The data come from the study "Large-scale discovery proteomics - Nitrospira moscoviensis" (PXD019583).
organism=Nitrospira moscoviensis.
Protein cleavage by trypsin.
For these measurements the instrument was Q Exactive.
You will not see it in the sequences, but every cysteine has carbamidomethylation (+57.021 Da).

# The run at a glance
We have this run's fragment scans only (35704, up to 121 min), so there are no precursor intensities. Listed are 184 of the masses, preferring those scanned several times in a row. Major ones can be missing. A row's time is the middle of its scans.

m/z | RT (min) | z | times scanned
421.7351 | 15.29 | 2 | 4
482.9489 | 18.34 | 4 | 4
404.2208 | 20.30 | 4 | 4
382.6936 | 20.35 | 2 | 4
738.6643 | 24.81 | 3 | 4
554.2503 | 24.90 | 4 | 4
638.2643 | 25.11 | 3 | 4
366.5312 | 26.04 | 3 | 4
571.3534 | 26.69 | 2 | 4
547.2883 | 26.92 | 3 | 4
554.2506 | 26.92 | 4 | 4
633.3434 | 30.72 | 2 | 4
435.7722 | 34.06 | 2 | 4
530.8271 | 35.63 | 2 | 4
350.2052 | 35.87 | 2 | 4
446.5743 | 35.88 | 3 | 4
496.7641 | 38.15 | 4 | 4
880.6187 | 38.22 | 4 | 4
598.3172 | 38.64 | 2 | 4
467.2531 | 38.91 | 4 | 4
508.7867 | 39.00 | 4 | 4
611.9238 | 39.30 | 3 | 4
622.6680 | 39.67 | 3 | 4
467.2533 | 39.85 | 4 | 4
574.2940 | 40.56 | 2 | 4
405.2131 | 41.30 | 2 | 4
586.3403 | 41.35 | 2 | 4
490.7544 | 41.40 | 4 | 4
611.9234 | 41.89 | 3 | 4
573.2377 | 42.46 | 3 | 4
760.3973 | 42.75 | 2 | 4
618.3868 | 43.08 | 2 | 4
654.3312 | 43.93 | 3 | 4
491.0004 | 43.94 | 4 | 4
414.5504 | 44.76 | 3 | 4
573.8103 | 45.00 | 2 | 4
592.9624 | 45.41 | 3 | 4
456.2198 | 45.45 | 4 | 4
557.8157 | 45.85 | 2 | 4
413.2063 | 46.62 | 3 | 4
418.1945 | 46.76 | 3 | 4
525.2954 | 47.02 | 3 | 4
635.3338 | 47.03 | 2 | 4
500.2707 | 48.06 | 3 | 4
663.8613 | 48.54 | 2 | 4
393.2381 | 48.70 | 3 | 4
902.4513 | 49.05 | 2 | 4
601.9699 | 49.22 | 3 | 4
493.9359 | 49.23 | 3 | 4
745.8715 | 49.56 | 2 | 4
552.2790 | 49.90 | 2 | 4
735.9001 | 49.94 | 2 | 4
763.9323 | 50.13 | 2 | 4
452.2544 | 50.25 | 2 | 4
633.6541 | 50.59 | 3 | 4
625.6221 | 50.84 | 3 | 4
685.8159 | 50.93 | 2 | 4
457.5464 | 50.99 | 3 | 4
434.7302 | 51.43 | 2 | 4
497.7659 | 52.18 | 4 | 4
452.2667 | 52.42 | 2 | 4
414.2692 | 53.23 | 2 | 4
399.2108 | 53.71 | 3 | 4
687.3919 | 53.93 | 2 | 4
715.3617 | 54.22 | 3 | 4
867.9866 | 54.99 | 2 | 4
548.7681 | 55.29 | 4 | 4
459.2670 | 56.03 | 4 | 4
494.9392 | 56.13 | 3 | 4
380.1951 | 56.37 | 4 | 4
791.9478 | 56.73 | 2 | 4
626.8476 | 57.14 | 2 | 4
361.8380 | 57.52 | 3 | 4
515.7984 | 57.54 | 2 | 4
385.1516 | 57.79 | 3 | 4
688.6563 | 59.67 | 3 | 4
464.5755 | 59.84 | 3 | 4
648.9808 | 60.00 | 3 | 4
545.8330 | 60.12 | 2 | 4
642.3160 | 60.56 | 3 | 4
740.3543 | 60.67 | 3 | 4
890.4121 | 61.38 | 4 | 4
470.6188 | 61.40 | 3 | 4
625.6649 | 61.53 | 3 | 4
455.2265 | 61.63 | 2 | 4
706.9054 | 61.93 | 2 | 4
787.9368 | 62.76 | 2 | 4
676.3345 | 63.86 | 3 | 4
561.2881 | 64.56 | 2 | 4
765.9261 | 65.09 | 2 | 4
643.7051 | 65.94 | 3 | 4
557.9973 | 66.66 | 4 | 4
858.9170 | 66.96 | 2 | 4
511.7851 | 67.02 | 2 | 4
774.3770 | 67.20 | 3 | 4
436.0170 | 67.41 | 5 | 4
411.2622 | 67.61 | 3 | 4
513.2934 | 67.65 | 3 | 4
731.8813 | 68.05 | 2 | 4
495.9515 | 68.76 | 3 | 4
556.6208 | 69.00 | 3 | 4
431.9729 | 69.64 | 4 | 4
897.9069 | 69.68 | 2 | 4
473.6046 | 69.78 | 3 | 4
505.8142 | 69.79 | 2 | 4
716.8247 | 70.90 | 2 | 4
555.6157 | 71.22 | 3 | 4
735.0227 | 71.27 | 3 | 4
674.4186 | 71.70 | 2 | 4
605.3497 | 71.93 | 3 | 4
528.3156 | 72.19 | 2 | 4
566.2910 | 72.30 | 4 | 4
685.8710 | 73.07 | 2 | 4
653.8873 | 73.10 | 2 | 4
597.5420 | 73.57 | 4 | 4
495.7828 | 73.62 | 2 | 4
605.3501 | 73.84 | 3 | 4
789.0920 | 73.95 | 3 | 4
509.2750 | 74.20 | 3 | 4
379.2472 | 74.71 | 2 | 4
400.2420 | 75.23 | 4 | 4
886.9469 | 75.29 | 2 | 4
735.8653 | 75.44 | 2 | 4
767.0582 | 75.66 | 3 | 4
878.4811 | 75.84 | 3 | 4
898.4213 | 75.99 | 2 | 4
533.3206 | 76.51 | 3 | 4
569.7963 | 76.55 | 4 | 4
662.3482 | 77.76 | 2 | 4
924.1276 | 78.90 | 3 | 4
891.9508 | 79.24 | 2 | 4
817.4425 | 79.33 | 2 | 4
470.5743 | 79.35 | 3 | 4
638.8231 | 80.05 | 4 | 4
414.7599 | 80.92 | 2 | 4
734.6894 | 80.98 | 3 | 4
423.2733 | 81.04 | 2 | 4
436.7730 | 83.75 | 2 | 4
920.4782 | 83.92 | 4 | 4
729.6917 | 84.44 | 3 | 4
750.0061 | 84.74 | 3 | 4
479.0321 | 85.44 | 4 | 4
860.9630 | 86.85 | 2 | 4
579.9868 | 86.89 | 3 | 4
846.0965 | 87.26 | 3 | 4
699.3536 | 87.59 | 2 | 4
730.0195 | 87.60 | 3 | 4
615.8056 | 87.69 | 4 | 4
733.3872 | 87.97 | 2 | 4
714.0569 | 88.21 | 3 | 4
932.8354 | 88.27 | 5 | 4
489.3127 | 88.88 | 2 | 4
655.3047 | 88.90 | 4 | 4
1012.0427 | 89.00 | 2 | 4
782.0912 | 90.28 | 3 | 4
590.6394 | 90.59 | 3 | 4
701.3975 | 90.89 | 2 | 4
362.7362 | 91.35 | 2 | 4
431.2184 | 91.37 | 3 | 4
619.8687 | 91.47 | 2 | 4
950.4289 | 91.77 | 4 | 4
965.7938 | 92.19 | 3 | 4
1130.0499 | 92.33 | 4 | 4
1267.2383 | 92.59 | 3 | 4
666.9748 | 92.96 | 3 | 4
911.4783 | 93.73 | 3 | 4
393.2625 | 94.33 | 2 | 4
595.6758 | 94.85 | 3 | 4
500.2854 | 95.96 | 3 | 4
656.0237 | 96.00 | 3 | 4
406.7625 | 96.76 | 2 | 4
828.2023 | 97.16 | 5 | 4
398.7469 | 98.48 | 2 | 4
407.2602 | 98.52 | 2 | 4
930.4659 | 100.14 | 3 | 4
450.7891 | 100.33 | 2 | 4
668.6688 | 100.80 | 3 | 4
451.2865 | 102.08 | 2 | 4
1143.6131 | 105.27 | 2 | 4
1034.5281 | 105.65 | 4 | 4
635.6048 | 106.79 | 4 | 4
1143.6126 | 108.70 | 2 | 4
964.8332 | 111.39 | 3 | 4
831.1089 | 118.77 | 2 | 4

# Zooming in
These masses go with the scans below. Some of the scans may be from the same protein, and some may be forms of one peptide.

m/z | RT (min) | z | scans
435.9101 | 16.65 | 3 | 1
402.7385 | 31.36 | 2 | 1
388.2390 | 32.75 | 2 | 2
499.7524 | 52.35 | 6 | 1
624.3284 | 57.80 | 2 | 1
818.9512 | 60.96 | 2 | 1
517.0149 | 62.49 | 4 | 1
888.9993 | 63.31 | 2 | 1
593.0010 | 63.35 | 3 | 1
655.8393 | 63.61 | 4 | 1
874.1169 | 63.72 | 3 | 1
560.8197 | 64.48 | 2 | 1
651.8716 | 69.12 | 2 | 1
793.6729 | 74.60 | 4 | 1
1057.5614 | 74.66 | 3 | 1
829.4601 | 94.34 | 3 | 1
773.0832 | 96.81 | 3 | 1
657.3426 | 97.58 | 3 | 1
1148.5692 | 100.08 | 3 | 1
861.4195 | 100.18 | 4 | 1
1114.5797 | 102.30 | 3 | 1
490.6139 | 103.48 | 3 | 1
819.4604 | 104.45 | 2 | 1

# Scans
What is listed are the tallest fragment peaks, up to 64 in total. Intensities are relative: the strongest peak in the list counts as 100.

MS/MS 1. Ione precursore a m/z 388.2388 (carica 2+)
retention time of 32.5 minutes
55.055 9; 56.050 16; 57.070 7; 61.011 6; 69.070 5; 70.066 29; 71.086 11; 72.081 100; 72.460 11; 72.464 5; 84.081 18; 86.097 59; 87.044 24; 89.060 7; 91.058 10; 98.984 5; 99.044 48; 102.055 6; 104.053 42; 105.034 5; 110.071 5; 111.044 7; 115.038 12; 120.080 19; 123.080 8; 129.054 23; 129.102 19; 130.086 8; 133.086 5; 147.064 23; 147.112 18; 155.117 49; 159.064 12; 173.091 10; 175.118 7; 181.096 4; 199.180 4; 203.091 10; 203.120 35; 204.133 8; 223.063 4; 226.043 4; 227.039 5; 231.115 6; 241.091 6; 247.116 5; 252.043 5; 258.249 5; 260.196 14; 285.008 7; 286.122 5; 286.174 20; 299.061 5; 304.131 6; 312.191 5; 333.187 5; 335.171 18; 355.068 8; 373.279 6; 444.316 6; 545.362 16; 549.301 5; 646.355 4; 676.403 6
Top candidate: VMTALLK
Posterior probability: 99%
Identified fragments:
55.055 9 = none; 56.050 16 = none; 57.070 7 = none; 61.011 6 = none; 69.070 5 = none; 70.066 29 = none; 71.086 11 = none; 72.081 100 = imm V; 72.460 11 = none; 72.464 5 = none; 84.081 18 = imm K-NH3; 86.097 59 = imm L/I; 87.044 24 = none; 89.060 7 = none; 91.058 10 = none; 98.984 5 = none; 99.044 48 = none; 102.055 6 = none; 104.053 42 = imm M; 105.034 5 = none; 110.071 5 = none; 111.044 7 = none; 115.038 12 = none; 120.080 19 = none; 123.080 8 = none; 129.054 23 = none; 129.102 19 = y(1)-H2O; 130.086 8 = y(1)-NH3; 133.086 5 = none; 147.064 23 = none; 147.112 18 = y(1); 155.117 49 = none; 159.064 12 = none; 173.091 10 = none; 175.118 7 = none; 181.096 4 = none; 199.180 4 = none; 203.091 10 = none; 203.120 35 = a(2); 204.133 8 = none; 223.063 4 = none; 226.043 4 = none; 227.039 5 = none; 231.115 6 = b(2); 241.091 6 = none; 247.116 5 = none; 252.043 5 = none; 258.249 5 = none; 260.196 14 = y(2); 285.008 7 = none; 286.122 5 = internal MTA-H2O; 286.174 20 = internal TAL; 299.061 5 = none; 304.131 6 = internal MTA; 312.191 5 = none; 333.187 5 = none; 335.171 18 = none; 355.068 8 = none; 373.279 6 = y(3); 444.316 6 = y(4); 545.362 16 = y(5); 549.301 5 = none; 646.355 4 = none; 676.403 6 = y(6)

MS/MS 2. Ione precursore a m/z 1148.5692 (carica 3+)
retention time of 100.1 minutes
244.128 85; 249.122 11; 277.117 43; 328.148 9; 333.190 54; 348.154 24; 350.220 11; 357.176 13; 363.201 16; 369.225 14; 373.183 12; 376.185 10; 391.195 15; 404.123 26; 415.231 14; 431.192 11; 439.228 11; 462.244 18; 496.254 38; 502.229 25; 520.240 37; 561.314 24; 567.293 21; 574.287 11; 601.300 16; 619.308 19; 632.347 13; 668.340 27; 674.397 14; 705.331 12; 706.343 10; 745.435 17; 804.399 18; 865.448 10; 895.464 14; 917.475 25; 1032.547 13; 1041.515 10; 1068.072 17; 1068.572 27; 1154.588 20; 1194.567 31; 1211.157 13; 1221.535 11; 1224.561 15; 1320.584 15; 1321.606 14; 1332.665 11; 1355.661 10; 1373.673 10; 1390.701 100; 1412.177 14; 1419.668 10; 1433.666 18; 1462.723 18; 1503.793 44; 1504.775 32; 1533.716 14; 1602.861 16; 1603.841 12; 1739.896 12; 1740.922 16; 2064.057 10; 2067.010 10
Top candidate: TAAFEVCDQLGDAPNLHVLPVGNAGNITAYWK as its M+2 isotope
Posterior probability: 95%
Identified fragments:
244.128 85 = b(3); 249.122 11 = internal FE-CO; 277.117 43 = internal FE; 328.148 9 = none; 333.190 54 = y(2); 348.154 24 = internal AFE; 350.220 11 = internal LHV; 357.176 13 = internal DQL; 363.201 16 = a(4); 369.225 14 = none; 373.183 12 = b(4)-H2O; 376.185 10 = internal FEV; 391.195 15 = b(4); 404.123 26 = internal CDQ; 415.231 14 = none; 431.192 11 = none; 439.228 11 = y(7)-H2O²⁺; 462.244 18 = internal PNLH; 496.254 38 = y(3); 502.229 25 = b(5)-H2O; 520.240 37 = b(5); 561.314 24 = internal PNLHV; 567.293 21 = y(4); 574.287 11 = none; 601.300 16 = b(6)-H2O; 619.308 19 = b(6); 632.347 13 = none; 668.340 27 = y(5); 674.397 14 = internal PNLHVL; 705.331 12 = none; 706.343 10 = none; 745.435 17 = none; 804.399 18 = none; 865.448 10 = none; 895.464 14 = y(7); 917.475 25 = none; 1032.547 13 = y(19)²⁺; 1041.515 10 = none; 1068.072 17 = y(20)²⁺; 1068.572 27 = y(20)²⁺ M+1; 1154.588 20 = none; 1194.567 31 = y(11); 1211.157 13 = none; 1221.535 11 = none; 1224.561 15 = none; 1320.584 15 = none; 1321.606 14 = none; 1332.665 11 = none; 1355.661 10 = none; 1373.673 10 = y(13)-NH3; 1390.701 100 = y(13); 1412.177 14 = y(26)²⁺; 1419.668 10 = none; 1433.666 18 = none; 1462.723 18 = none; 1503.793 44 = y(14); 1504.775 32 = none; 1533.716 14 = none; 1602.861 16 = y(15); 1603.841 12 = none; 1739.896 12 = y(16); 1740.922 16 = none; 2064.057 10 = none; 2067.010 10 = none

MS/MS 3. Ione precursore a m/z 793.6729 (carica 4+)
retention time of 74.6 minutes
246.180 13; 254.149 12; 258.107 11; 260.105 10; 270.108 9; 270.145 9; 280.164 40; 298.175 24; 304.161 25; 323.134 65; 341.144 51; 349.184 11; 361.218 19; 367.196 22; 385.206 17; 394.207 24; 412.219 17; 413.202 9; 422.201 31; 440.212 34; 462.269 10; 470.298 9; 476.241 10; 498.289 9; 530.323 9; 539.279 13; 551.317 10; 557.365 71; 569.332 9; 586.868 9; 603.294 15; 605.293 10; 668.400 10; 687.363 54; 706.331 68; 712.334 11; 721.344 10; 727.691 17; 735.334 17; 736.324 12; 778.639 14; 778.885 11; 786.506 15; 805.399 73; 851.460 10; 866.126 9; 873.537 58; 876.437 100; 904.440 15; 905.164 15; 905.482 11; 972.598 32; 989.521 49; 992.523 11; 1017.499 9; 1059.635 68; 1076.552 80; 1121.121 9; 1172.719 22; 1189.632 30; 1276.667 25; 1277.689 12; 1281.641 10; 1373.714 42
Top candidate: EGATVVCTLTGHGLKDADTAISVSTKPLTVK as its M+2 isotope
Posterior probability: 90%
Identified fragments:
246.180 13 = y(2); 254.149 12 = none; 258.107 11 = b(3); 260.105 10 = none; 270.108 9 = none; 270.145 9 = none; 280.164 40 = none; 298.175 24 = none; 304.161 25 = none; 323.134 65 = none; 341.144 51 = b(4)-H2O; 349.184 11 = none; 361.218 19 = none; 367.196 22 = none; 385.206 17 = none; 394.207 24 = none; 412.219 17 = none; 413.202 9 = none; 422.201 31 = none; 440.212 34 = b(5)-H2O; 462.269 10 = none; 470.298 9 = none; 476.241 10 = none; 498.289 9 = none; 530.323 9 = y(10)²⁺; 539.279 13 = b(6)-H2O; 551.317 10 = none; 557.365 71 = y(5); 569.332 9 = none; 586.868 9 = y(11)²⁺; 603.294 15 = none; 605.293 10 = none; 668.400 10 = none; 687.363 54 = none; 706.331 68 = none; 712.334 11 = none; 721.344 10 = none; 727.691 17 = none; 735.334 17 = none; 736.324 12 = none; 778.639 14 = none; 778.885 11 = none; 786.506 15 = y(7); 805.399 73 = none; 851.460 10 = none; 866.126 9 = none; 873.537 58 = y(8); 876.437 100 = none; 904.440 15 = b(18)-H2O²⁺; 905.164 15 = none; 905.482 11 = none; 972.598 32 = y(9); 989.521 49 = none; 992.523 11 = none; 1017.499 9 = none; 1059.635 68 = y(10); 1076.552 80 = none; 1121.121 9 = none; 1172.719 22 = y(11); 1189.632 30 = none; 1276.667 25 = none; 1277.689 12 = none; 1281.641 10 = none; 1373.714 42 = none

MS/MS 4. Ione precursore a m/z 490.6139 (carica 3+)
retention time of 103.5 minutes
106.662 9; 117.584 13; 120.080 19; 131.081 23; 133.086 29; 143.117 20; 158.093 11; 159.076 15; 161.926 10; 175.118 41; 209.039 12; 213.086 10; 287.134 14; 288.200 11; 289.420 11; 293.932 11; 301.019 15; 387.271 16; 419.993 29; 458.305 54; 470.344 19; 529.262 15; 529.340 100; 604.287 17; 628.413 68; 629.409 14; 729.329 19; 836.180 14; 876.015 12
Top candidate: SAQELEAIVAAVLR
Posterior probability: 99%
Identified fragments:
106.662 9 = none; 117.584 13 = none; 120.080 19 = none; 131.081 23 = a(2); 133.086 29 = none; 143.117 20 = none; 158.093 11 = y(1)-NH3; 159.076 15 = b(2); 161.926 10 = none; 175.118 41 = y(1); 209.039 12 = none; 213.086 10 = none; 287.134 14 = b(3); 288.200 11 = y(2); 289.420 11 = none; 293.932 11 = none; 301.019 15 = none; 387.271 16 = y(3); 419.993 29 = none; 458.305 54 = y(4); 470.344 19 = none; 529.262 15 = b(5); 529.340 100 = y(5); 604.287 17 = none; 628.413 68 = y(6); 629.409 14 = none; 729.329 19 = none; 836.180 14 = none; 876.015 12 = none

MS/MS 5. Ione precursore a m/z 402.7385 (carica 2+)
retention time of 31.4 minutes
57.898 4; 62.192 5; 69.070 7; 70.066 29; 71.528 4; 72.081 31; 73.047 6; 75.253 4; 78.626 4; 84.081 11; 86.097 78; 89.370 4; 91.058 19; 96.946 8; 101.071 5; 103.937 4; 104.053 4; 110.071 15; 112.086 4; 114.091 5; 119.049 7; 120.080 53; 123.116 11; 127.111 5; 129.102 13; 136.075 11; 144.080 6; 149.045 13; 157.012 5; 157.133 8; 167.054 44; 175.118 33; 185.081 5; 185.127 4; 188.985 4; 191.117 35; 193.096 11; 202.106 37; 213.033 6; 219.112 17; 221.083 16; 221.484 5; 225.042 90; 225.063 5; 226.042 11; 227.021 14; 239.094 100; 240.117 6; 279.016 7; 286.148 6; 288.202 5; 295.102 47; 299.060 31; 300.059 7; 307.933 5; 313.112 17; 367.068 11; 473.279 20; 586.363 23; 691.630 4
Top candidate: unknown

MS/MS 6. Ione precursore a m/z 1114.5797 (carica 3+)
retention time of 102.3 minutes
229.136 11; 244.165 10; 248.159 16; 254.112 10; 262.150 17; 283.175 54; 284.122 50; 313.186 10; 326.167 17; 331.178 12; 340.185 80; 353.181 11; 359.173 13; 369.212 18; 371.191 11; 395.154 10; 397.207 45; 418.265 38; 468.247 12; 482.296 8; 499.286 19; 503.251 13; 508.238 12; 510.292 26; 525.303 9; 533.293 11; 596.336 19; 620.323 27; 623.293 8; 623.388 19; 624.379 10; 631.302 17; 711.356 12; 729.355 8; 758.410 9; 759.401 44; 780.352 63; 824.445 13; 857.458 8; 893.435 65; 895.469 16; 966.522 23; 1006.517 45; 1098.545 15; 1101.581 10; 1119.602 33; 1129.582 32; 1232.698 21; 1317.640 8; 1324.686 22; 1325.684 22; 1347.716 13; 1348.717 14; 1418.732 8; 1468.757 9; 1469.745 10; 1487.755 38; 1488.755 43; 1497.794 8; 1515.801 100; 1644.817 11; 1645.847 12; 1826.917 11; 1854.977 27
Top candidate: GLGMPSSVKPDIAAYPLEPADLLLLCSDGLTK
Posterior probability: 99%
Identified fragments:
229.136 11 = none; 244.165 10 = none; 248.159 16 = y(2); 254.112 10 = none; 262.150 17 = none; 283.175 54 = none; 284.122 50 = internal PAD; 313.186 10 = none; 326.167 17 = internal PDI; 331.178 12 = a(4); 340.185 80 = internal PLE; 353.181 11 = none; 359.173 13 = b(4); 369.212 18 = none; 371.191 11 = internal PSSV; 395.154 10 = none; 397.207 45 = internal PDIA; 418.265 38 = y(4); 468.247 12 = none; 482.296 8 = none; 499.286 19 = internal PSSVK; 503.251 13 = internal YPLE; 508.238 12 = none; 510.292 26 = internal PADLL; 525.303 9 = none; 533.293 11 = y(5); 596.336 19 = internal PSSVKP; 620.323 27 = y(6); 623.293 8 = none; 623.388 19 = none; 624.379 10 = none; 631.302 17 = internal PDIAAY; 711.356 12 = none; 729.355 8 = b(8); 758.410 9 = y(14)²⁺; 759.401 44 = none; 780.352 63 = y(7); 824.445 13 = none; 857.458 8 = b(9); 893.435 65 = y(8); 895.469 16 = none; 966.522 23 = none; 1006.517 45 = y(9); 1098.545 15 = none; 1101.581 10 = y(10)-H2O; 1119.602 33 = y(10); 1129.582 32 = none; 1232.698 21 = y(11); 1317.640 8 = none; 1324.686 22 = b(14); 1325.684 22 = b(14) M+1; 1347.716 13 = y(12); 1348.717 14 = y(12) M+1; 1418.732 8 = none; 1468.757 9 = none; 1469.745 10 = b(15)-H2O; 1487.755 38 = b(15); 1488.755 43 = b(15) M+1; 1497.794 8 = y(14)-H2O; 1515.801 100 = y(14); 1644.817 11 = none; 1645.847 12 = none; 1826.917 11 = b(18); 1854.977 27 = y(17)

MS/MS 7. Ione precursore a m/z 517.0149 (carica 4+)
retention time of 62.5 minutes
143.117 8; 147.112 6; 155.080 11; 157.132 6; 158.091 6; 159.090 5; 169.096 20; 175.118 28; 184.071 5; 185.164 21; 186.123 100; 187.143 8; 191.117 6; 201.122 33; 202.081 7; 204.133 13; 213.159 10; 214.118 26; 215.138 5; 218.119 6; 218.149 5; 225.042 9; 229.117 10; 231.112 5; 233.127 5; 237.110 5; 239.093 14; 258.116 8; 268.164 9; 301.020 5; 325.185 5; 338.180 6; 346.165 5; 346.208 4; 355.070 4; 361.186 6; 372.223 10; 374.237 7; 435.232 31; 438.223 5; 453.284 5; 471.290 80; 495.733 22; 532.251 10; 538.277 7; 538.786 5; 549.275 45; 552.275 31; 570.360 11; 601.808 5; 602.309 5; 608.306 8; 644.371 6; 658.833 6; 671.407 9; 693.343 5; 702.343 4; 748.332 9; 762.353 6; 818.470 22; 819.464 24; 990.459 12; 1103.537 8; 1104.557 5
Top candidate: DLSASHHIELVNSLNPYR
Posterior probability: 99%
Identified fragments:
143.117 8 = none; 147.112 6 = none; 155.080 11 = none; 157.132 6 = none; 158.091 6 = y(1)-NH3; 159.090 5 = none; 169.096 20 = none; 175.118 28 = y(1); 184.071 5 = none; 185.164 21 = none; 186.123 100 = none; 187.143 8 = none; 191.117 6 = none; 201.122 33 = a(2); 202.081 7 = none; 204.133 13 = none; 213.159 10 = none; 214.118 26 = none; 215.138 5 = none; 218.119 6 = y(3)²⁺; 218.149 5 = none; 225.042 9 = none; 229.117 10 = b(2); 231.112 5 = none; 233.127 5 = none; 237.110 5 = none; 239.093 14 = none; 258.116 8 = none; 268.164 9 = none; 301.020 5 = none; 325.185 5 = internal LNP; 338.180 6 = y(2); 346.165 5 = none; 346.208 4 = none; 355.070 4 = none; 361.186 6 = none; 372.223 10 = none; 374.237 7 = none; 435.232 31 = y(3); 438.223 5 = none; 453.284 5 = none; 471.290 80 = none; 495.733 22 = b(9)²⁺; 532.251 10 = y(4)-NH3; 538.277 7 = none; 538.786 5 = none; 549.275 45 = y(4); 552.275 31 = b(10)²⁺; 570.360 11 = none; 601.808 5 = b(11)²⁺; 602.309 5 = b(11)²⁺ M+1; 608.306 8 = none; 644.371 6 = none; 658.833 6 = b(12)²⁺; 671.407 9 = none; 693.343 5 = b(13)-H2O²⁺; 702.343 4 = b(13)²⁺; 748.332 9 = b(7); 762.353 6 = none; 818.470 22 = none; 819.464 24 = none; 990.459 12 = b(9); 1103.537 8 = b(10); 1104.557 5 = none
Looks chimeric with: NVFTVPGIGK (2+), giving y(1) 147.112, y(2) 204.133, b(2) 214.118, b(3) 361.186, y(4) 374.237, y(5) 471.290, y(6) 570.360, y(7) 671.407, y(8) 818.470

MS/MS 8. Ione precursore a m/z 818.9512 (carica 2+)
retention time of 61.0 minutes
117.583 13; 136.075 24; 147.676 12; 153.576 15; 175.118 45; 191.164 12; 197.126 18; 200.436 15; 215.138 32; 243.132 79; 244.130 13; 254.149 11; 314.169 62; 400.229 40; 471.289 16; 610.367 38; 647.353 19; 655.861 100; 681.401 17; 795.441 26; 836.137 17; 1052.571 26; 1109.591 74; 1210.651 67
Top candidate: LEALTGGSLNAPLPQR
Posterior probability: 99%
Identified fragments:
117.583 13 = none; 136.075 24 = none; 147.676 12 = none; 153.576 15 = none; 175.118 45 = y(1); 191.164 12 = none; 197.126 18 = none; 200.436 15 = none; 215.138 32 = a(2); 243.132 79 = b(2); 244.130 13 = none; 254.149 11 = none; 314.169 62 = b(3); 400.229 40 = y(3); 471.289 16 = none; 610.367 38 = y(5); 647.353 19 = none; 655.861 100 = none; 681.401 17 = y(6); 795.441 26 = y(7); 836.137 17 = none; 1052.571 26 = y(10); 1109.591 74 = y(11); 1210.651 67 = y(12)

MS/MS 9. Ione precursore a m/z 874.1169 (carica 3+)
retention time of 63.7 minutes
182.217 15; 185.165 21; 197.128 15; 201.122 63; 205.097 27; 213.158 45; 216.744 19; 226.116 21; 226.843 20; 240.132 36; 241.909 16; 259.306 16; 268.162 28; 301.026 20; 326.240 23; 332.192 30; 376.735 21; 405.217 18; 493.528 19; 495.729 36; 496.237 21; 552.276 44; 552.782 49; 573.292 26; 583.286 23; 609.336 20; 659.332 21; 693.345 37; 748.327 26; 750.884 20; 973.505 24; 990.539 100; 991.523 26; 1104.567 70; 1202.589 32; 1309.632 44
Relative to scan 7, this peptide measures about 555.30 Da heavier. Recurring here: scan 7's b(7), b(9)²⁺ and b(10)²⁺. Shifted by that mass: that scan's y(3) to 990.539 (y(8) here), y(4) to 1104.567 (y(9) here).
Top candidate: DLSASHHIELVNSLNPYRIEGQK
Posterior probability: 90%
Identified fragments:
182.217 15 = none; 185.165 21 = internal LV-CO; 197.128 15 = none; 201.122 63 = a(2); 205.097 27 = none; 213.158 45 = internal LV; 216.744 19 = none; 226.116 21 = none; 226.843 20 = none; 240.132 36 = none; 241.909 16 = none; 259.306 16 = none; 268.162 28 = none; 301.026 20 = none; 326.240 23 = none; 332.192 30 = y(3); 376.735 21 = none; 405.217 18 = none; 493.528 19 = none; 495.729 36 = b(9)²⁺; 496.237 21 = none; 552.276 44 = b(10)²⁺; 552.782 49 = b(10)²⁺ M+1; 573.292 26 = none; 583.286 23 = none; 609.336 20 = y(10)²⁺; 659.332 21 = none; 693.345 37 = b(13)-H2O²⁺; 748.327 26 = b(7); 750.884 20 = y(13)-NH3²⁺; 973.505 24 = y(8)-NH3; 990.539 100 = y(8); 991.523 26 = none; 1104.567 70 = y(9); 1202.589 32 = none; 1309.632 44 = none

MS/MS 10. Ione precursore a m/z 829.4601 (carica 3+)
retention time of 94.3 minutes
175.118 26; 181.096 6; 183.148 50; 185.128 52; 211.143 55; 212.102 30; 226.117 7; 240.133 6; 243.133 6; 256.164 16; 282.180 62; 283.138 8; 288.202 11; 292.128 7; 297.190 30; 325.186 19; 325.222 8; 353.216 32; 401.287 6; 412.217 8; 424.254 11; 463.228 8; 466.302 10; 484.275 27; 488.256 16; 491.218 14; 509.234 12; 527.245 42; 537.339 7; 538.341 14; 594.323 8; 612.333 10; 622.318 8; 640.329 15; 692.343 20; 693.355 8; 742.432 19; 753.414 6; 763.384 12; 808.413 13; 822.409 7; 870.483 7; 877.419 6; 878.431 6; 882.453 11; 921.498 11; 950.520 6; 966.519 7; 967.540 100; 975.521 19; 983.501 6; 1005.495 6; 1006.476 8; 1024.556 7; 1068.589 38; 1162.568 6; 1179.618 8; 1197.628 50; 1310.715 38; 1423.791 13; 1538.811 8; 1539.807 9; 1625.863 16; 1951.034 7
Top candidate: AIAPLAPGGISDIIETPQGFHIIR
Posterior probability: 99%
Identified fragments:
175.118 26 = y(1); 181.096 6 = none; 183.148 50 = internal PL-CO; 185.128 52 = b(2); 211.143 55 = internal PL; 212.102 30 = internal PGG; 226.117 7 = internal PQ; 240.133 6 = none; 243.133 6 = internal IE; 256.164 16 = b(3); 282.180 62 = internal IAP; 283.138 8 = internal PQG; 288.202 11 = y(2); 292.128 7 = none; 297.190 30 = none; 325.186 19 = internal PGGI; 325.222 8 = a(4); 353.216 32 = b(4); 401.287 6 = y(3); 412.217 8 = internal PGGIS; 424.254 11 = none; 463.228 8 = none; 466.302 10 = b(5); 484.275 27 = y(8)²⁺; 488.256 16 = none; 491.218 14 = none; 509.234 12 = none; 527.245 42 = internal PGGISD; 537.339 7 = b(6); 538.341 14 = y(4); 594.323 8 = none; 612.333 10 = none; 622.318 8 = none; 640.329 15 = none; 692.343 20 = none; 693.355 8 = none; 742.432 19 = y(6); 753.414 6 = none; 763.384 12 = none; 808.413 13 = none; 822.409 7 = none; 870.483 7 = y(7); 877.419 6 = none; 878.431 6 = none; 882.453 11 = none; 921.498 11 = none; 950.520 6 = y(8)-NH3; 966.519 7 = y(18)-H2O²⁺; 967.540 100 = y(8); 975.521 19 = y(18)²⁺; 983.501 6 = none; 1005.495 6 = none; 1006.476 8 = none; 1024.556 7 = none; 1068.589 38 = y(9); 1162.568 6 = none; 1179.618 8 = y(10)-H2O; 1197.628 50 = y(10); 1310.715 38 = y(11); 1423.791 13 = y(12); 1538.811 8 = y(13); 1539.807 9 = y(13) M+1; 1625.863 16 = y(14); 1951.034 7 = none

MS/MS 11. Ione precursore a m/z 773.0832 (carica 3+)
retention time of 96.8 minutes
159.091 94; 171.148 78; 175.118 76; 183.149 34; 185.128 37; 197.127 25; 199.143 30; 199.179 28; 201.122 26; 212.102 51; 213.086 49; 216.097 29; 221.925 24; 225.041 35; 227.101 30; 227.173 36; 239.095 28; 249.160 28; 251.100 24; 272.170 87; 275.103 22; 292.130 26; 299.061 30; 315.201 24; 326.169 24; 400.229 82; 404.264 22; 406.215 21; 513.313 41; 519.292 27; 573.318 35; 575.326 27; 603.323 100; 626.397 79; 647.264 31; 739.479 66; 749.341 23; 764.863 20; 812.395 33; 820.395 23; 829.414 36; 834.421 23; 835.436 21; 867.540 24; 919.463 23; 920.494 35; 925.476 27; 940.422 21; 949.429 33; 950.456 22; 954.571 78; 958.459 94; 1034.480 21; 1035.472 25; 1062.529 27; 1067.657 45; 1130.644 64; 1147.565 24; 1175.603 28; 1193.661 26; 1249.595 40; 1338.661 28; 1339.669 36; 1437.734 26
Top candidate: DRFALPEEYQLSQILIQPR as its M+1 isotope
Posterior probability: 99%
Identified fragments:
159.091 94 = none; 171.148 78 = none; 175.118 76 = y(1); 183.149 34 = none; 185.128 37 = none; 197.127 25 = none; 199.143 30 = none; 199.179 28 = none; 201.122 26 = none; 212.102 51 = none; 213.086 49 = none; 216.097 29 = none; 221.925 24 = none; 225.041 35 = none; 227.101 30 = none; 227.173 36 = none; 239.095 28 = none; 249.160 28 = none; 251.100 24 = none; 272.170 87 = y(2); 275.103 22 = none; 292.130 26 = none; 299.061 30 = none; 315.201 24 = none; 326.169 24 = none; 400.229 82 = y(3); 404.264 22 = none; 406.215 21 = none; 513.313 41 = y(4); 519.292 27 = none; 573.318 35 = none; 575.326 27 = a(5); 603.323 100 = b(5); 626.397 79 = y(5); 647.264 31 = internal PEEYQ; 739.479 66 = y(6); 749.341 23 = none; 764.863 20 = none; 812.395 33 = b(7)-NH3; 820.395 23 = none; 829.414 36 = b(7); 834.421 23 = none; 835.436 21 = none; 867.540 24 = y(7); 919.463 23 = none; 920.494 35 = none; 925.476 27 = none; 940.422 21 = none; 949.429 33 = none; 950.456 22 = none; 954.571 78 = y(8); 958.459 94 = b(8); 1034.480 21 = none; 1035.472 25 = none; 1062.529 27 = none; 1067.657 45 = y(9); 1130.644 64 = none; 1147.565 24 = none; 1175.603 28 = none; 1193.661 26 = none; 1249.595 40 = none; 1338.661 28 = none; 1339.669 36 = none; 1437.734 26 = none

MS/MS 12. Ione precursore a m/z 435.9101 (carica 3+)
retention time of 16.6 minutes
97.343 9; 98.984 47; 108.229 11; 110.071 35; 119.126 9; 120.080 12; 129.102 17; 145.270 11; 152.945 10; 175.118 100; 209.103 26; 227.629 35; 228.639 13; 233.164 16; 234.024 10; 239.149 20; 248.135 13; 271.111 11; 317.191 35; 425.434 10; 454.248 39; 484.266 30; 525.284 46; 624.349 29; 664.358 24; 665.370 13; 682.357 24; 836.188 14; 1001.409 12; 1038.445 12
Top candidate: VRPMPTVAHAAR
Posterior probability: 99%
Identified fragments:
97.343 9 = none; 98.984 47 = none; 108.229 11 = none; 110.071 35 = imm H; 119.126 9 = none; 120.080 12 = b(2)-NH3²⁺; 129.102 17 = none; 145.270 11 = none; 152.945 10 = none; 175.118 100 = y(1); 209.103 26 = internal AH; 227.629 35 = y(4)²⁺; 228.639 13 = none; 233.164 16 = none; 234.024 10 = none; 239.149 20 = b(2)-NH3; 248.135 13 = none; 271.111 11 = none; 317.191 35 = y(3); 425.434 10 = none; 454.248 39 = y(4); 484.266 30 = b(4); 525.284 46 = y(5); 624.349 29 = y(6); 664.358 24 = b(6)-H2O; 665.370 13 = none; 682.357 24 = b(6); 836.188 14 = none; 1001.409 12 = none; 1038.445 12 = none

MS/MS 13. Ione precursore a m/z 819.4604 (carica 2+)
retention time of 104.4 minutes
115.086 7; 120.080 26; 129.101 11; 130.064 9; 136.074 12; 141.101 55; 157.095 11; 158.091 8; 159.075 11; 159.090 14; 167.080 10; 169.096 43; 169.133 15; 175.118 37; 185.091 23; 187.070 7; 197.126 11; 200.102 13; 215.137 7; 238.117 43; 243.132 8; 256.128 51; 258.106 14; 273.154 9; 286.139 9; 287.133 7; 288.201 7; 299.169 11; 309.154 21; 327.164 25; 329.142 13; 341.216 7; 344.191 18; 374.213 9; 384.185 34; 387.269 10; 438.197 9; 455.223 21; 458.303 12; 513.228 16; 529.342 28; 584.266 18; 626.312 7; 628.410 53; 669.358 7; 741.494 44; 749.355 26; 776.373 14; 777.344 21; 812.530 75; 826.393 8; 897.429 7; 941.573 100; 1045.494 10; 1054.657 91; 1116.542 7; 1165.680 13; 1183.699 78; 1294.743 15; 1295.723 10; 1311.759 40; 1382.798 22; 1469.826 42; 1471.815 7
Compared with scan 4, this peptide measures about 168.09 Da heavier. The peaks in common include scan 4's y(1), y(2), y(3), y(4), y(5) and y(6). Moved by the same mass: that scan's b(2) to 327.164 (b(4) here), b(3) to 455.223 (b(5) here).
Top candidate: APSAQELEAIVAAVLR
Posterior probability: 99%
Identified fragments:
115.086 7 = none; 120.080 26 = none; 129.101 11 = none; 130.064 9 = none; 136.074 12 = none; 141.101 55 = a(2); 157.095 11 = internal PS-CO; 158.091 8 = y(1)-NH3; 159.075 11 = internal SA; 159.090 14 = none; 167.080 10 = internal PS-H2O; 169.096 43 = b(2); 169.133 15 = none; 175.118 37 = y(1); 185.091 23 = internal PS; 187.070 7 = none; 197.126 11 = none; 200.102 13 = internal AQ; 215.137 7 = internal EL-CO; 238.117 43 = b(3)-H2O; 243.132 8 = internal EL; 256.128 51 = b(3); 258.106 14 = internal QE; 273.154 9 = none; 286.139 9 = none; 287.133 7 = internal SAQ; 288.201 7 = y(2); 299.169 11 = a(4); 309.154 21 = b(4)-H2O; 327.164 25 = b(4); 329.142 13 = internal AQE; 341.216 7 = internal VAAV; 344.191 18 = none; 374.213 9 = none; 384.185 34 = internal PSAQ; 387.269 10 = y(3); 438.197 9 = b(5)-NH3; 455.223 21 = b(5); 458.303 12 = y(4); 513.228 16 = internal PSAQE; 529.342 28 = y(5); 584.266 18 = b(6); 626.312 7 = internal PSAQEL; 628.410 53 = y(6); 669.358 7 = none; 741.494 44 = y(7); 749.355 26 = none; 776.373 14 = none; 777.344 21 = none; 812.530 75 = y(8); 826.393 8 = b(8); 897.429 7 = b(9); 941.573 100 = y(9); 1045.494 10 = none; 1054.657 91 = y(10); 1116.542 7 = none; 1165.680 13 = y(11)-H2O; 1183.699 78 = y(11); 1294.743 15 = none; 1295.723 10 = none; 1311.759 40 = y(12); 1382.798 22 = y(13); 1469.826 42 = y(14); 1471.815 7 = none

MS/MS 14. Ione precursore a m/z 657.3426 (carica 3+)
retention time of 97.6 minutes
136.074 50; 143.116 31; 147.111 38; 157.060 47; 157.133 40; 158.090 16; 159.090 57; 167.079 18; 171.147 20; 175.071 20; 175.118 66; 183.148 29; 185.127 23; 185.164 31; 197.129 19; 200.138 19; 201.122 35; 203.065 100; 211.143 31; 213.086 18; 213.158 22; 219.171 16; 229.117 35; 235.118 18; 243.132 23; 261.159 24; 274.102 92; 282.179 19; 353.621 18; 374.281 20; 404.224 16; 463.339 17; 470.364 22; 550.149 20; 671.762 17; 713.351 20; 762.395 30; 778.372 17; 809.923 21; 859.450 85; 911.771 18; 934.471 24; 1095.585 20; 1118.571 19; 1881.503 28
Top candidate: SDALEVFLVHPGGPFWAK
Posterior probability: 90%
Identified fragments:
136.074 50 = none; 143.116 31 = none; 147.111 38 = y(1); 157.060 47 = none; 157.133 40 = none; 158.090 16 = none; 159.090 57 = imm W; 167.079 18 = none; 171.147 20 = none; 175.071 20 = a(2); 175.118 66 = none; 183.148 29 = none; 185.127 23 = none; 185.164 31 = none; 197.129 19 = none; 200.138 19 = y(2)-H2O; 201.122 35 = y(2)-NH3; 203.065 100 = b(2); 211.143 31 = none; 213.086 18 = none; 213.158 22 = none; 219.171 16 = none; 229.117 35 = none; 235.118 18 = none; 243.132 23 = none; 261.159 24 = none; 274.102 92 = b(3); 282.179 19 = none; 353.621 18 = none; 374.281 20 = none; 404.224 16 = y(3); 463.339 17 = none; 470.364 22 = none; 550.149 20 = none; 671.762 17 = none; 713.351 20 = none; 762.395 30 = y(7); 778.372 17 = none; 809.923 21 = none; 859.450 85 = y(8); 911.771 18 = none; 934.471 24 = none; 1095.585 20 = y(10); 1118.571 19 = none; 1881.503 28 = none

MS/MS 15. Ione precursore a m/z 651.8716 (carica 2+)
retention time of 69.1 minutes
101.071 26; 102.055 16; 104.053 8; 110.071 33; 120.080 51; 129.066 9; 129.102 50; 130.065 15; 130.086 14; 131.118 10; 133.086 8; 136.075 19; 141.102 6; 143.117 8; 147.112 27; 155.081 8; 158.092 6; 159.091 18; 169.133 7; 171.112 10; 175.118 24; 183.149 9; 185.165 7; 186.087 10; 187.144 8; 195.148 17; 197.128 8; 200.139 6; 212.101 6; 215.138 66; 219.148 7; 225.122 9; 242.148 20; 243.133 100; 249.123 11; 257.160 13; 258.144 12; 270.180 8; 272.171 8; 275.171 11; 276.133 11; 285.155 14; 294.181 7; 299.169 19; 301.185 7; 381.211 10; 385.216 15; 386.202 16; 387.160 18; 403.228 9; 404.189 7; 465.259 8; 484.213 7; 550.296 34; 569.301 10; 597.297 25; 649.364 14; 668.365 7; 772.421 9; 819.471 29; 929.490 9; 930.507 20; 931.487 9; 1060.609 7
Top candidate: LEIQGLVFQQK
Posterior probability: 99%
Identified fragments:
101.071 26 = imm Q; 102.055 16 = imm E; 104.053 8 = none; 110.071 33 = none; 120.080 51 = imm F; 129.066 9 = none; 129.102 50 = y(1)-H2O; 130.065 15 = none; 130.086 14 = y(1)-NH3; 131.118 10 = none; 133.086 8 = none; 136.075 19 = none; 141.102 6 = none; 143.117 8 = internal GL-CO; 147.112 27 = y(1); 155.081 8 = none; 158.092 6 = internal QG-CO; 159.091 18 = none; 169.133 7 = none; 171.112 10 = internal GL; 175.118 24 = none; 183.149 9 = none; 185.165 7 = none; 186.087 10 = internal QG; 187.144 8 = none; 195.148 17 = none; 197.128 8 = none; 200.139 6 = none; 212.101 6 = none; 215.138 66 = a(2); 219.148 7 = none; 225.122 9 = b(2)-H2O; 242.148 20 = internal IQ; 243.133 100 = b(2); 249.123 11 = none; 257.160 13 = y(2)-H2O; 258.144 12 = y(2)-NH3; 270.180 8 = internal GLV; 272.171 8 = none; 275.171 11 = y(2); 276.133 11 = internal FQ; 285.155 14 = none; 294.181 7 = none; 299.169 19 = internal IQG; 301.185 7 = none; 381.211 10 = none; 385.216 15 = y(3)-H2O; 386.202 16 = y(3)-NH3; 387.160 18 = none; 403.228 9 = y(3); 404.189 7 = internal FQQ; 465.259 8 = none; 484.213 7 = none; 550.296 34 = y(4); 569.301 10 = none; 597.297 25 = none; 649.364 14 = y(5); 668.365 7 = none; 772.421 9 = none; 819.471 29 = y(7); 929.490 9 = none; 930.507 20 = y(8)-NH3; 931.487 9 = none; 1060.609 7 = y(9)

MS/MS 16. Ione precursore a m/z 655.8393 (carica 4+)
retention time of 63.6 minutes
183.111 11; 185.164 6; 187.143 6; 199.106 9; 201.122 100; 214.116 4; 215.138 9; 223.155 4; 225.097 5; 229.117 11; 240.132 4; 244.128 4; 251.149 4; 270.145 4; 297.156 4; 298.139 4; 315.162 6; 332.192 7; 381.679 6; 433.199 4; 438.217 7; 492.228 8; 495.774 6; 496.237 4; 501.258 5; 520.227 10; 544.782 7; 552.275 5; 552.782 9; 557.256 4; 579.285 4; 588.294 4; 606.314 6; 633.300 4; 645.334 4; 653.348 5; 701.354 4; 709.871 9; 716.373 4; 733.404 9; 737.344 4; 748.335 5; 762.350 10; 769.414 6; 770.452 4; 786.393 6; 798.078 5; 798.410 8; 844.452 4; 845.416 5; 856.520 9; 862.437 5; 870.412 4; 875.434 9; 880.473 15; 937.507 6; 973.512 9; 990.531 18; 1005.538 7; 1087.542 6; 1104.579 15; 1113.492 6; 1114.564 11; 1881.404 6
Same neutral mass as scan 9, in a different charge state and at about the same time. Shared peaks include that scan's b(7), b(10)²⁺, y(3), y(8) and y(9).
Top candidate: DLSASHHIELVNSLNPYRIEGQK
Posterior probability: 90%
Identified fragments:
183.111 11 = none; 185.164 6 = none; 187.143 6 = none; 199.106 9 = none; 201.122 100 = a(2); 214.116 4 = internal VN; 215.138 9 = none; 223.155 4 = internal HI-CO; 225.097 5 = internal SH; 229.117 11 = b(2); 240.132 4 = none; 244.128 4 = none; 251.149 4 = internal HI; 270.145 4 = none; 297.156 4 = none; 298.139 4 = b(3)-H2O; 315.162 6 = y(3)-NH3; 332.192 7 = y(3); 381.679 6 = none; 433.199 4 = none; 438.217 7 = none; 492.228 8 = none; 495.774 6 = y(8)²⁺; 496.237 4 = none; 501.258 5 = none; 520.227 10 = none; 544.782 7 = none; 552.275 5 = b(10)²⁺; 552.782 9 = none; 557.256 4 = none; 579.285 4 = none; 588.294 4 = none; 606.314 6 = none; 633.300 4 = none; 645.334 4 = none; 653.348 5 = none; 701.354 4 = y(12)-NH3²⁺; 709.871 9 = y(12)²⁺; 716.373 4 = y(18)³⁺; 733.404 9 = none; 737.344 4 = none; 748.335 5 = b(7); 762.350 10 = none; 769.414 6 = none; 770.452 4 = none; 786.393 6 = none; 798.078 5 = y(21)³⁺; 798.410 8 = y(21)³⁺ M+1; 844.452 4 = none; 845.416 5 = none; 856.520 9 = none; 862.437 5 = none; 870.412 4 = none; 875.434 9 = none; 880.473 15 = y(15)²⁺; 937.507 6 = none; 973.512 9 = y(8)-NH3; 990.531 18 = y(8); 1005.538 7 = y(17)²⁺; 1087.542 6 = y(9)-NH3; 1104.579 15 = y(9); 1113.492 6 = none; 1114.564 11 = none; 1881.404 6 = none

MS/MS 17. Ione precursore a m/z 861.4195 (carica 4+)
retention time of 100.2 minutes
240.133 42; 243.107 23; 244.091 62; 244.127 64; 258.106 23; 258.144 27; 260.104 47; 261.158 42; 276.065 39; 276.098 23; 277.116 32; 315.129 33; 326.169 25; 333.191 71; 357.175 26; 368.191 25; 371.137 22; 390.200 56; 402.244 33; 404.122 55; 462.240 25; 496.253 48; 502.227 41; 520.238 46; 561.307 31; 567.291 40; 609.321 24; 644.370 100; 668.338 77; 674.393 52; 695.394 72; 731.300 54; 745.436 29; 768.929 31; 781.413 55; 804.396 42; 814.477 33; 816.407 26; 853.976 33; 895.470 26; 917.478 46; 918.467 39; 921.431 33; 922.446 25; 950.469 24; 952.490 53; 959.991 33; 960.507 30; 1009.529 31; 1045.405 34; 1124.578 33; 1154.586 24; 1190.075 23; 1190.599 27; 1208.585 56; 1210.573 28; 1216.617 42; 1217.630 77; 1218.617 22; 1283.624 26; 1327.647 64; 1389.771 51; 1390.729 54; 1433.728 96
Top candidate: TAAFEVCDQLGDAPN(deam)LHVLPVGNAGNITAYWK
Posterior probability: 80%
Competing matches: TAAFEVCDQLGDAPNLHVLPVGN(deam)AGNITAYWK (10%)
Identified fragments, taking the likeliest candidate:
240.133 42 = none; 243.107 23 = internal GNA; 244.091 62 = internal GDA; 244.127 64 = b(3); 258.106 23 = none; 258.144 27 = none; 260.104 47 = none; 261.158 42 = none; 276.065 39 = none; 276.098 23 = none; 277.116 32 = none; 315.129 33 = none; 326.169 25 = internal PN(deam)L; 333.191 71 = y(2); 357.175 26 = internal DQL; 368.191 25 = internal PVGN; 371.137 22 = none; 390.200 56 = none; 402.244 33 = none; 404.122 55 = internal CDQ; 462.240 25 = none; 496.253 48 = y(3); 502.227 41 = b(5)-H2O; 520.238 46 = b(5); 561.307 31 = none; 567.291 40 = y(4); 609.321 24 = none; 644.370 100 = none; 668.338 77 = y(5); 674.393 52 = none; 695.394 72 = none; 731.300 54 = none; 745.436 29 = none; 768.929 31 = none; 781.413 55 = y(6); 804.396 42 = none; 814.477 33 = none; 816.407 26 = none; 853.976 33 = none; 895.470 26 = y(7); 917.478 46 = none; 918.467 39 = none; 921.431 33 = none; 922.446 25 = none; 950.469 24 = none; 952.490 53 = y(8); 959.991 33 = none; 960.507 30 = none; 1009.529 31 = none; 1045.405 34 = none; 1124.578 33 = none; 1154.586 24 = y(22)²⁺; 1190.075 23 = none; 1190.599 27 = none; 1208.585 56 = none; 1210.573 28 = b(23)²⁺; 1216.617 42 = none; 1217.630 77 = none; 1218.617 22 = none; 1283.624 26 = none; 1327.647 64 = none; 1389.771 51 = none; 1390.729 54 = y(13); 1433.728 96 = none

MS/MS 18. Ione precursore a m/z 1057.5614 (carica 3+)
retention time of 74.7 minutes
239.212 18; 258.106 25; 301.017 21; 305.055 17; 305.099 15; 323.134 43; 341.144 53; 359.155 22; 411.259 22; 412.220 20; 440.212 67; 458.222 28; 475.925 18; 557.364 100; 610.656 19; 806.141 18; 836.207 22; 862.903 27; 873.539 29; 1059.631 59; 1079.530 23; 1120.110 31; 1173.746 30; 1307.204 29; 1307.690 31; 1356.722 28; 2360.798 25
Top candidate: EGATVVCTLTGHGLKDADTAISVSTKPLTVK as its M+1 isotope
Posterior probability: 90%
Identified fragments:
239.212 18 = none; 258.106 25 = b(3); 301.017 21 = none; 305.055 17 = none; 305.099 15 = none; 323.134 43 = none; 341.144 53 = b(4)-H2O; 359.155 22 = b(4); 411.259 22 = internal PLTV; 412.220 20 = none; 440.212 67 = b(5)-H2O; 458.222 28 = b(5); 475.925 18 = none; 557.364 100 = y(5); 610.656 19 = none; 806.141 18 = none; 836.207 22 = none; 862.903 27 = none; 873.539 29 = y(8); 1059.631 59 = y(10); 1079.530 23 = none; 1120.110 31 = y(22)²⁺; 1173.746 30 = none; 1307.204 29 = y(25)²⁺; 1307.690 31 = none; 1356.722 28 = y(26)²⁺; 2360.798 25 = none

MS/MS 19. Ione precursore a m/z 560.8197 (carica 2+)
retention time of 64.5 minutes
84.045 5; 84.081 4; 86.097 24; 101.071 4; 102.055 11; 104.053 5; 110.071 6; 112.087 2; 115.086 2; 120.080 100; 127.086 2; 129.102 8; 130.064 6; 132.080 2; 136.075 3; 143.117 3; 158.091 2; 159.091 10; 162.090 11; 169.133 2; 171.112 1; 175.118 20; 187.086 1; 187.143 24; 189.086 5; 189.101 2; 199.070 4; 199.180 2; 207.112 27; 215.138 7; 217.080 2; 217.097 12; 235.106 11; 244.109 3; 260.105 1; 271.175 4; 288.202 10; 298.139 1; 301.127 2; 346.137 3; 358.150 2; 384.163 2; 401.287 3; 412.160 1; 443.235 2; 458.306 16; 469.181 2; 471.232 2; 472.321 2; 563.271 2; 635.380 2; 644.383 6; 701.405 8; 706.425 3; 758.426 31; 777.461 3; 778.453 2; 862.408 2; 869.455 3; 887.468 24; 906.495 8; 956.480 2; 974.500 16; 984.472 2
Top candidate: TIEAAYALLR
Posterior probability: 99%
Identified fragments:
84.045 5 = imm E-H2O; 84.081 4 = none; 86.097 24 = imm L/I; 101.071 4 = none; 102.055 11 = imm E; 104.053 5 = none; 110.071 6 = none; 112.087 2 = imm R-NH3; 115.086 2 = none; 120.080 100 = none; 127.086 2 = none; 129.102 8 = none; 130.064 6 = none; 132.080 2 = none; 136.075 3 = imm Y; 143.117 3 = none; 158.091 2 = y(1)-NH3; 159.091 10 = none; 162.090 11 = none; 169.133 2 = none; 171.112 1 = none; 175.118 20 = y(1); 187.086 1 = none; 187.143 24 = a(2); 189.086 5 = none; 189.101 2 = none; 199.070 4 = none; 199.180 2 = none; 207.112 27 = none; 215.138 7 = b(2); 217.080 2 = none; 217.097 12 = none; 235.106 11 = none; 244.109 3 = none; 260.105 1 = none; 271.175 4 = y(2)-NH3; 288.202 10 = y(2); 298.139 1 = none; 301.127 2 = none; 346.137 3 = none; 358.150 2 = none; 384.163 2 = none; 401.287 3 = y(3); 412.160 1 = none; 443.235 2 = none; 458.306 16 = none; 469.181 2 = none; 471.232 2 = none; 472.321 2 = y(4); 563.271 2 = none; 635.380 2 = y(5); 644.383 6 = none; 701.405 8 = none; 706.425 3 = y(6); 758.426 31 = none; 777.461 3 = y(7); 778.453 2 = none; 862.408 2 = none; 869.455 3 = none; 887.468 24 = none; 906.495 8 = y(8); 956.480 2 = none; 974.500 16 = none; 984.472 2 = none
Looks chimeric with: FSEGGWGIIR (2+), giving b(2) 235.106, y(4) 458.306, y(5) 644.383, y(6) 701.405, y(7) 758.426, y(8) 887.468, y(9) 974.500

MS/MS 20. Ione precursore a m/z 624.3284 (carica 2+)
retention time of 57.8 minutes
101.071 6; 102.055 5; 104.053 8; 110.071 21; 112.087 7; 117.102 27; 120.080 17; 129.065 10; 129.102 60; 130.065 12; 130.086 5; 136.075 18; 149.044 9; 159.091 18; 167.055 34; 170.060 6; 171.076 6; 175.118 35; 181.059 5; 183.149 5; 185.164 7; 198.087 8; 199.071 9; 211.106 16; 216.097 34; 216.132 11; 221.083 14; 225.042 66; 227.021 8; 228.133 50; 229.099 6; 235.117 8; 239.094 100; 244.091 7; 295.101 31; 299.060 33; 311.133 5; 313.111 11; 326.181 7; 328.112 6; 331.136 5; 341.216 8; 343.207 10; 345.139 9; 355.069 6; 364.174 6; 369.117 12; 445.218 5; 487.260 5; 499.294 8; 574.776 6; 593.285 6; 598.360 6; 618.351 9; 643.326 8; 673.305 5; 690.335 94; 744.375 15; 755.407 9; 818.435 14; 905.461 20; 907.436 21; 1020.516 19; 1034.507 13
Top candidate: VQLYTWNPAR
Posterior probability: 99%
Identified fragments:
101.071 6 = imm Q; 102.055 5 = none; 104.053 8 = none; 110.071 21 = none; 112.087 7 = imm R-NH3; 117.102 27 = none; 120.080 17 = none; 129.065 10 = none; 129.102 60 = none; 130.065 12 = none; 130.086 5 = none; 136.075 18 = imm Y; 149.044 9 = none; 159.091 18 = imm W; 167.055 34 = none; 170.060 6 = none; 171.076 6 = none; 175.118 35 = y(1); 181.059 5 = none; 183.149 5 = none; 185.164 7 = none; 198.087 8 = none; 199.071 9 = none; 211.106 16 = b(2)-NH3; 216.097 34 = none; 216.132 11 = none; 221.083 14 = none; 225.042 66 = none; 227.021 8 = none; 228.133 50 = b(2); 229.099 6 = none; 235.117 8 = none; 239.094 100 = none; 244.091 7 = none; 295.101 31 = none; 299.060 33 = none; 311.133 5 = none; 313.111 11 = none; 326.181 7 = y(3)-NH3; 328.112 6 = none; 331.136 5 = none; 341.216 8 = b(3); 343.207 10 = y(3); 345.139 9 = none; 355.069 6 = none; 364.174 6 = y(6)-NH3²⁺; 369.117 12 = none; 445.218 5 = y(7)-H2O²⁺; 487.260 5 = none; 499.294 8 = none; 574.776 6 = none; 593.285 6 = none; 598.360 6 = none; 618.351 9 = none; 643.326 8 = y(5); 673.305 5 = none; 690.335 94 = none; 744.375 15 = y(6); 755.407 9 = none; 818.435 14 = none; 905.461 20 = none; 907.436 21 = y(7); 1020.516 19 = y(8); 1034.507 13 = none

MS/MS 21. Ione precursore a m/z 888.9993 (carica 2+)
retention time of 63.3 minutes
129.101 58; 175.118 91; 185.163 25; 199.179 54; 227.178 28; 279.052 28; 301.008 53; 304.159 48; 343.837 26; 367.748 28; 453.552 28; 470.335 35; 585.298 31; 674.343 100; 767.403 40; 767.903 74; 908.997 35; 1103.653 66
Top candidate: LLPGQRPLLDQLEER
Posterior probability: 90%
Identified fragments:
129.101 58 = none; 175.118 91 = y(1); 185.163 25 = none; 199.179 54 = a(2); 227.178 28 = b(2); 279.052 28 = none; 301.008 53 = none; 304.159 48 = y(2); 343.837 26 = none; 367.748 28 = none; 453.552 28 = none; 470.335 35 = none; 585.298 31 = none; 674.343 100 = y(5); 767.403 40 = y(13)-NH3²⁺; 767.903 74 = y(13)-NH3²⁺ M+1; 908.997 35 = none; 1103.653 66 = b(10)

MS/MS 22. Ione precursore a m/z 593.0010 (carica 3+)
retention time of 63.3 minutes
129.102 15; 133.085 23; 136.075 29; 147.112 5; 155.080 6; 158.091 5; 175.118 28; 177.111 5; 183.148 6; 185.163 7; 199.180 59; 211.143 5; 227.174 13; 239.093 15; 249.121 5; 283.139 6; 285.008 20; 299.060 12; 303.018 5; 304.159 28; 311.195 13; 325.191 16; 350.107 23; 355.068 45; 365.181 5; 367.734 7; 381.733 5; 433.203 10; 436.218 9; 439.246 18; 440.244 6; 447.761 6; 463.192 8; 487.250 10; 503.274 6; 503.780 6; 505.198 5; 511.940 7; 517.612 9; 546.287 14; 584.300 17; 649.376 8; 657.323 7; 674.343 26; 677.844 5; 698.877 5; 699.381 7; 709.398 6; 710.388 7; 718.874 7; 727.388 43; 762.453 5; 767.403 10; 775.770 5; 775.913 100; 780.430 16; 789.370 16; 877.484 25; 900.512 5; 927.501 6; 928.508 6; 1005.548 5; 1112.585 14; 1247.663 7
Same neutral mass as scan 21, at another charge and at about the same time. Shared peaks include that scan's b(2), y(1), y(2) and y(5).
Top candidate: LLPGQRPLLDQLEER
Posterior probability: 99%
Identified fragments:
129.102 15 = none; 133.085 23 = none; 136.075 29 = none; 147.112 5 = none; 155.080 6 = internal PG; 158.091 5 = y(1)-NH3; 175.118 28 = y(1); 177.111 5 = none; 183.148 6 = internal LP-CO; 185.163 7 = none; 199.180 59 = a(2); 211.143 5 = internal LP; 227.174 13 = b(2); 239.093 15 = none; 249.121 5 = none; 283.139 6 = internal PGQ; 285.008 20 = none; 299.060 12 = none; 303.018 5 = none; 304.159 28 = y(2); 311.195 13 = none; 325.191 16 = none; 350.107 23 = none; 355.068 45 = none; 365.181 5 = none; 367.734 7 = none; 381.733 5 = b(7)²⁺; 433.203 10 = y(3); 436.218 9 = none; 439.246 18 = none; 440.244 6 = none; 447.761 6 = none; 463.192 8 = none; 487.250 10 = none; 503.274 6 = none; 503.780 6 = none; 505.198 5 = none; 511.940 7 = none; 517.612 9 = y(13)³⁺; 546.287 14 = y(4); 584.300 17 = none; 649.376 8 = internal PGQRPL; 657.323 7 = y(5)-NH3; 674.343 26 = y(5); 677.844 5 = none; 698.877 5 = y(11)²⁺; 699.381 7 = y(11)²⁺ M+1; 709.398 6 = none; 710.388 7 = none; 718.874 7 = y(12)-NH3²⁺; 727.388 43 = y(12)²⁺; 762.453 5 = b(7); 767.403 10 = y(13)-NH3²⁺; 775.770 5 = none; 775.913 100 = y(13)²⁺; 780.430 16 = none; 789.370 16 = y(6); 877.484 25 = none; 900.512 5 = none; 927.501 6 = none; 928.508 6 = none; 1005.548 5 = none; 1112.585 14 = y(9); 1247.663 7 = none
Looks chimeric with: RPLNVEAFVYPPDAGK (3+), giving y(1) 147.112, y(5) 487.250, y(6) 584.300, b(6) 709.398, b(7) 780.430, b(8) 927.501

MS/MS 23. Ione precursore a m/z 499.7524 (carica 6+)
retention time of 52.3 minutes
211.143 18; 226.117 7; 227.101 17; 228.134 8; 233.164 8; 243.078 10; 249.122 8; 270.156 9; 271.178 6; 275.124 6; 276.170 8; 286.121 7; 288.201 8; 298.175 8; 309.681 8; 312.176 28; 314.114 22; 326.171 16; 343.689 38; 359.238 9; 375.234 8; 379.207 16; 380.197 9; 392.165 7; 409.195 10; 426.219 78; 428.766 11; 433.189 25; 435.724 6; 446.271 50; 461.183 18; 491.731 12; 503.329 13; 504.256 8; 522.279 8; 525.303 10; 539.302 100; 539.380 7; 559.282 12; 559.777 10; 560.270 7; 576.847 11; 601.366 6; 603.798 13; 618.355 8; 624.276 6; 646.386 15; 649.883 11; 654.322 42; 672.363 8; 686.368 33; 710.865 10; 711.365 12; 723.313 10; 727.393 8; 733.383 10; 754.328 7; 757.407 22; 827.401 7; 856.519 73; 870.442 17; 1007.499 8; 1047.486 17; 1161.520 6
Top candidate: none found

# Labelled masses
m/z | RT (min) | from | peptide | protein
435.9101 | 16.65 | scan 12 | VRPMPTVAHAAR | HigA2-like helix-turn-helix domain-containing protein (A0A0K2GB38)
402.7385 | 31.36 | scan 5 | no label | -
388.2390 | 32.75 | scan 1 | VMTALLK | GatB/YqeY domain-containing protein (A0A0K2G9A9)
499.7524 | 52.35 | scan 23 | no label | -
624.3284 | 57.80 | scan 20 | VQLYTWNPAR | HEPN domain-containing protein (A0A0K2GB27)
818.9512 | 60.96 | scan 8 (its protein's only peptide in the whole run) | LEALTGGSLNAPLPQR | Putative chemiosmotic efflux system B protein C (A0A0K2GBM1) (rests on one peptide)
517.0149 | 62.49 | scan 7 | DLSASHHIELVNSLNPYR | thrC
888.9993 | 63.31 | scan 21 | LLPGQRPLLDQLEER | Phosphohydrolase (A0A0K2GBV8)
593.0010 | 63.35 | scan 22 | LLPGQRPLLDQLEER | Phosphohydrolase (A0A0K2GBV8)
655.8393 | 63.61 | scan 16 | DLSASHHIELVNSLNPYRIEGQK | thrC
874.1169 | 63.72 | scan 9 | DLSASHHIELVNSLNPYRIEGQK | thrC
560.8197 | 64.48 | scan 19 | TIEAAYALLR | HEPN domain-containing protein (A0A0K2GB27)
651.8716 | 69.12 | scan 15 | LEIQGLVFQQK | Putative Peptidylprolyl isomerase (A0A0K2GJ80)
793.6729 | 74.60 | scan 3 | EGATVVCTLTGHGLKDADTAISVSTKPLTVK as its M+2 isotope | thrC
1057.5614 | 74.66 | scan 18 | EGATVVCTLTGHGLKDADTAISVSTKPLTVK as its M+1 isotope | thrC
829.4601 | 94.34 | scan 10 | AIAPLAPGGISDIIETPQGFHIIR | Putative Peptidylprolyl isomerase (A0A0K2GJ80)
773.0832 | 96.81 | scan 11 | DRFALPEEYQLSQILIQPR as its M+1 isotope | Putative Peptidylprolyl isomerase (A0A0K2GJ80)
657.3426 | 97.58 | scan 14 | SDALEVFLVHPGGPFWAK | Phosphohydrolase (A0A0K2GBV8)
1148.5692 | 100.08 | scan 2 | TAAFEVCDQLGDAPNLHVLPVGNAGNITAYWK as its M+2 isotope | thrC
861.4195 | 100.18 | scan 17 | TAAFEVCDQLGDAPN(deam)LHVLPVGNAGNITAYWK (uncertain) | thrC
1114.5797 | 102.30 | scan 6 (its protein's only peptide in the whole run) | GLGMPSSVKPDIAAYPLEPADLLLLCSDGLTK | PPM-type phosphatase domain-containing protein (A0A0K2GAA2) (rests on one peptide)
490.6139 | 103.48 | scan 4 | SAQELEAIVAAVLR | GatB/YqeY domain-containing protein (A0A0K2G9A9)
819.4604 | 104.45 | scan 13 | APSAQELEAIVAAVLR | GatB/YqeY domain-containing protein (A0A0K2G9A9)

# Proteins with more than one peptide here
- Scans 1, 4 and 13: 3 peptides of GatB/YqeY domain-containing protein (NITMOv2_1125, A0A0K2G9A9). These scans cover residues 52-58 and 93-108 of its 149 residues.
- Scans 2, 3, 7, 9, 16, 17 and 18: 4 peptides of Threonine synthase (thrC, A0A0K2GIS5). These scans cover residues 145-199 and 310-340 of its 352 residues.
- Scans 10, 11 and 15: 3 peptides of Putative Peptidylprolyl isomerase (NITMOv2_4629, A0A0K2GJ80). These scans cover residues 176-194, 253-276 and 293-303 of its 325 residues.
- Scans 14, 21 and 22: 2 peptides of Phosphohydrolase (NITMOv2_2011, A0A0K2GBV8). These scans cover residues 16-33 and 137-151 of its 159 residues.
- Scans 19 and 20: 2 peptides of HEPN domain-containing protein (NITMOv2_1730, A0A0K2GB27). These scans cover residues 34-43 and 67-76 of its 85 residues.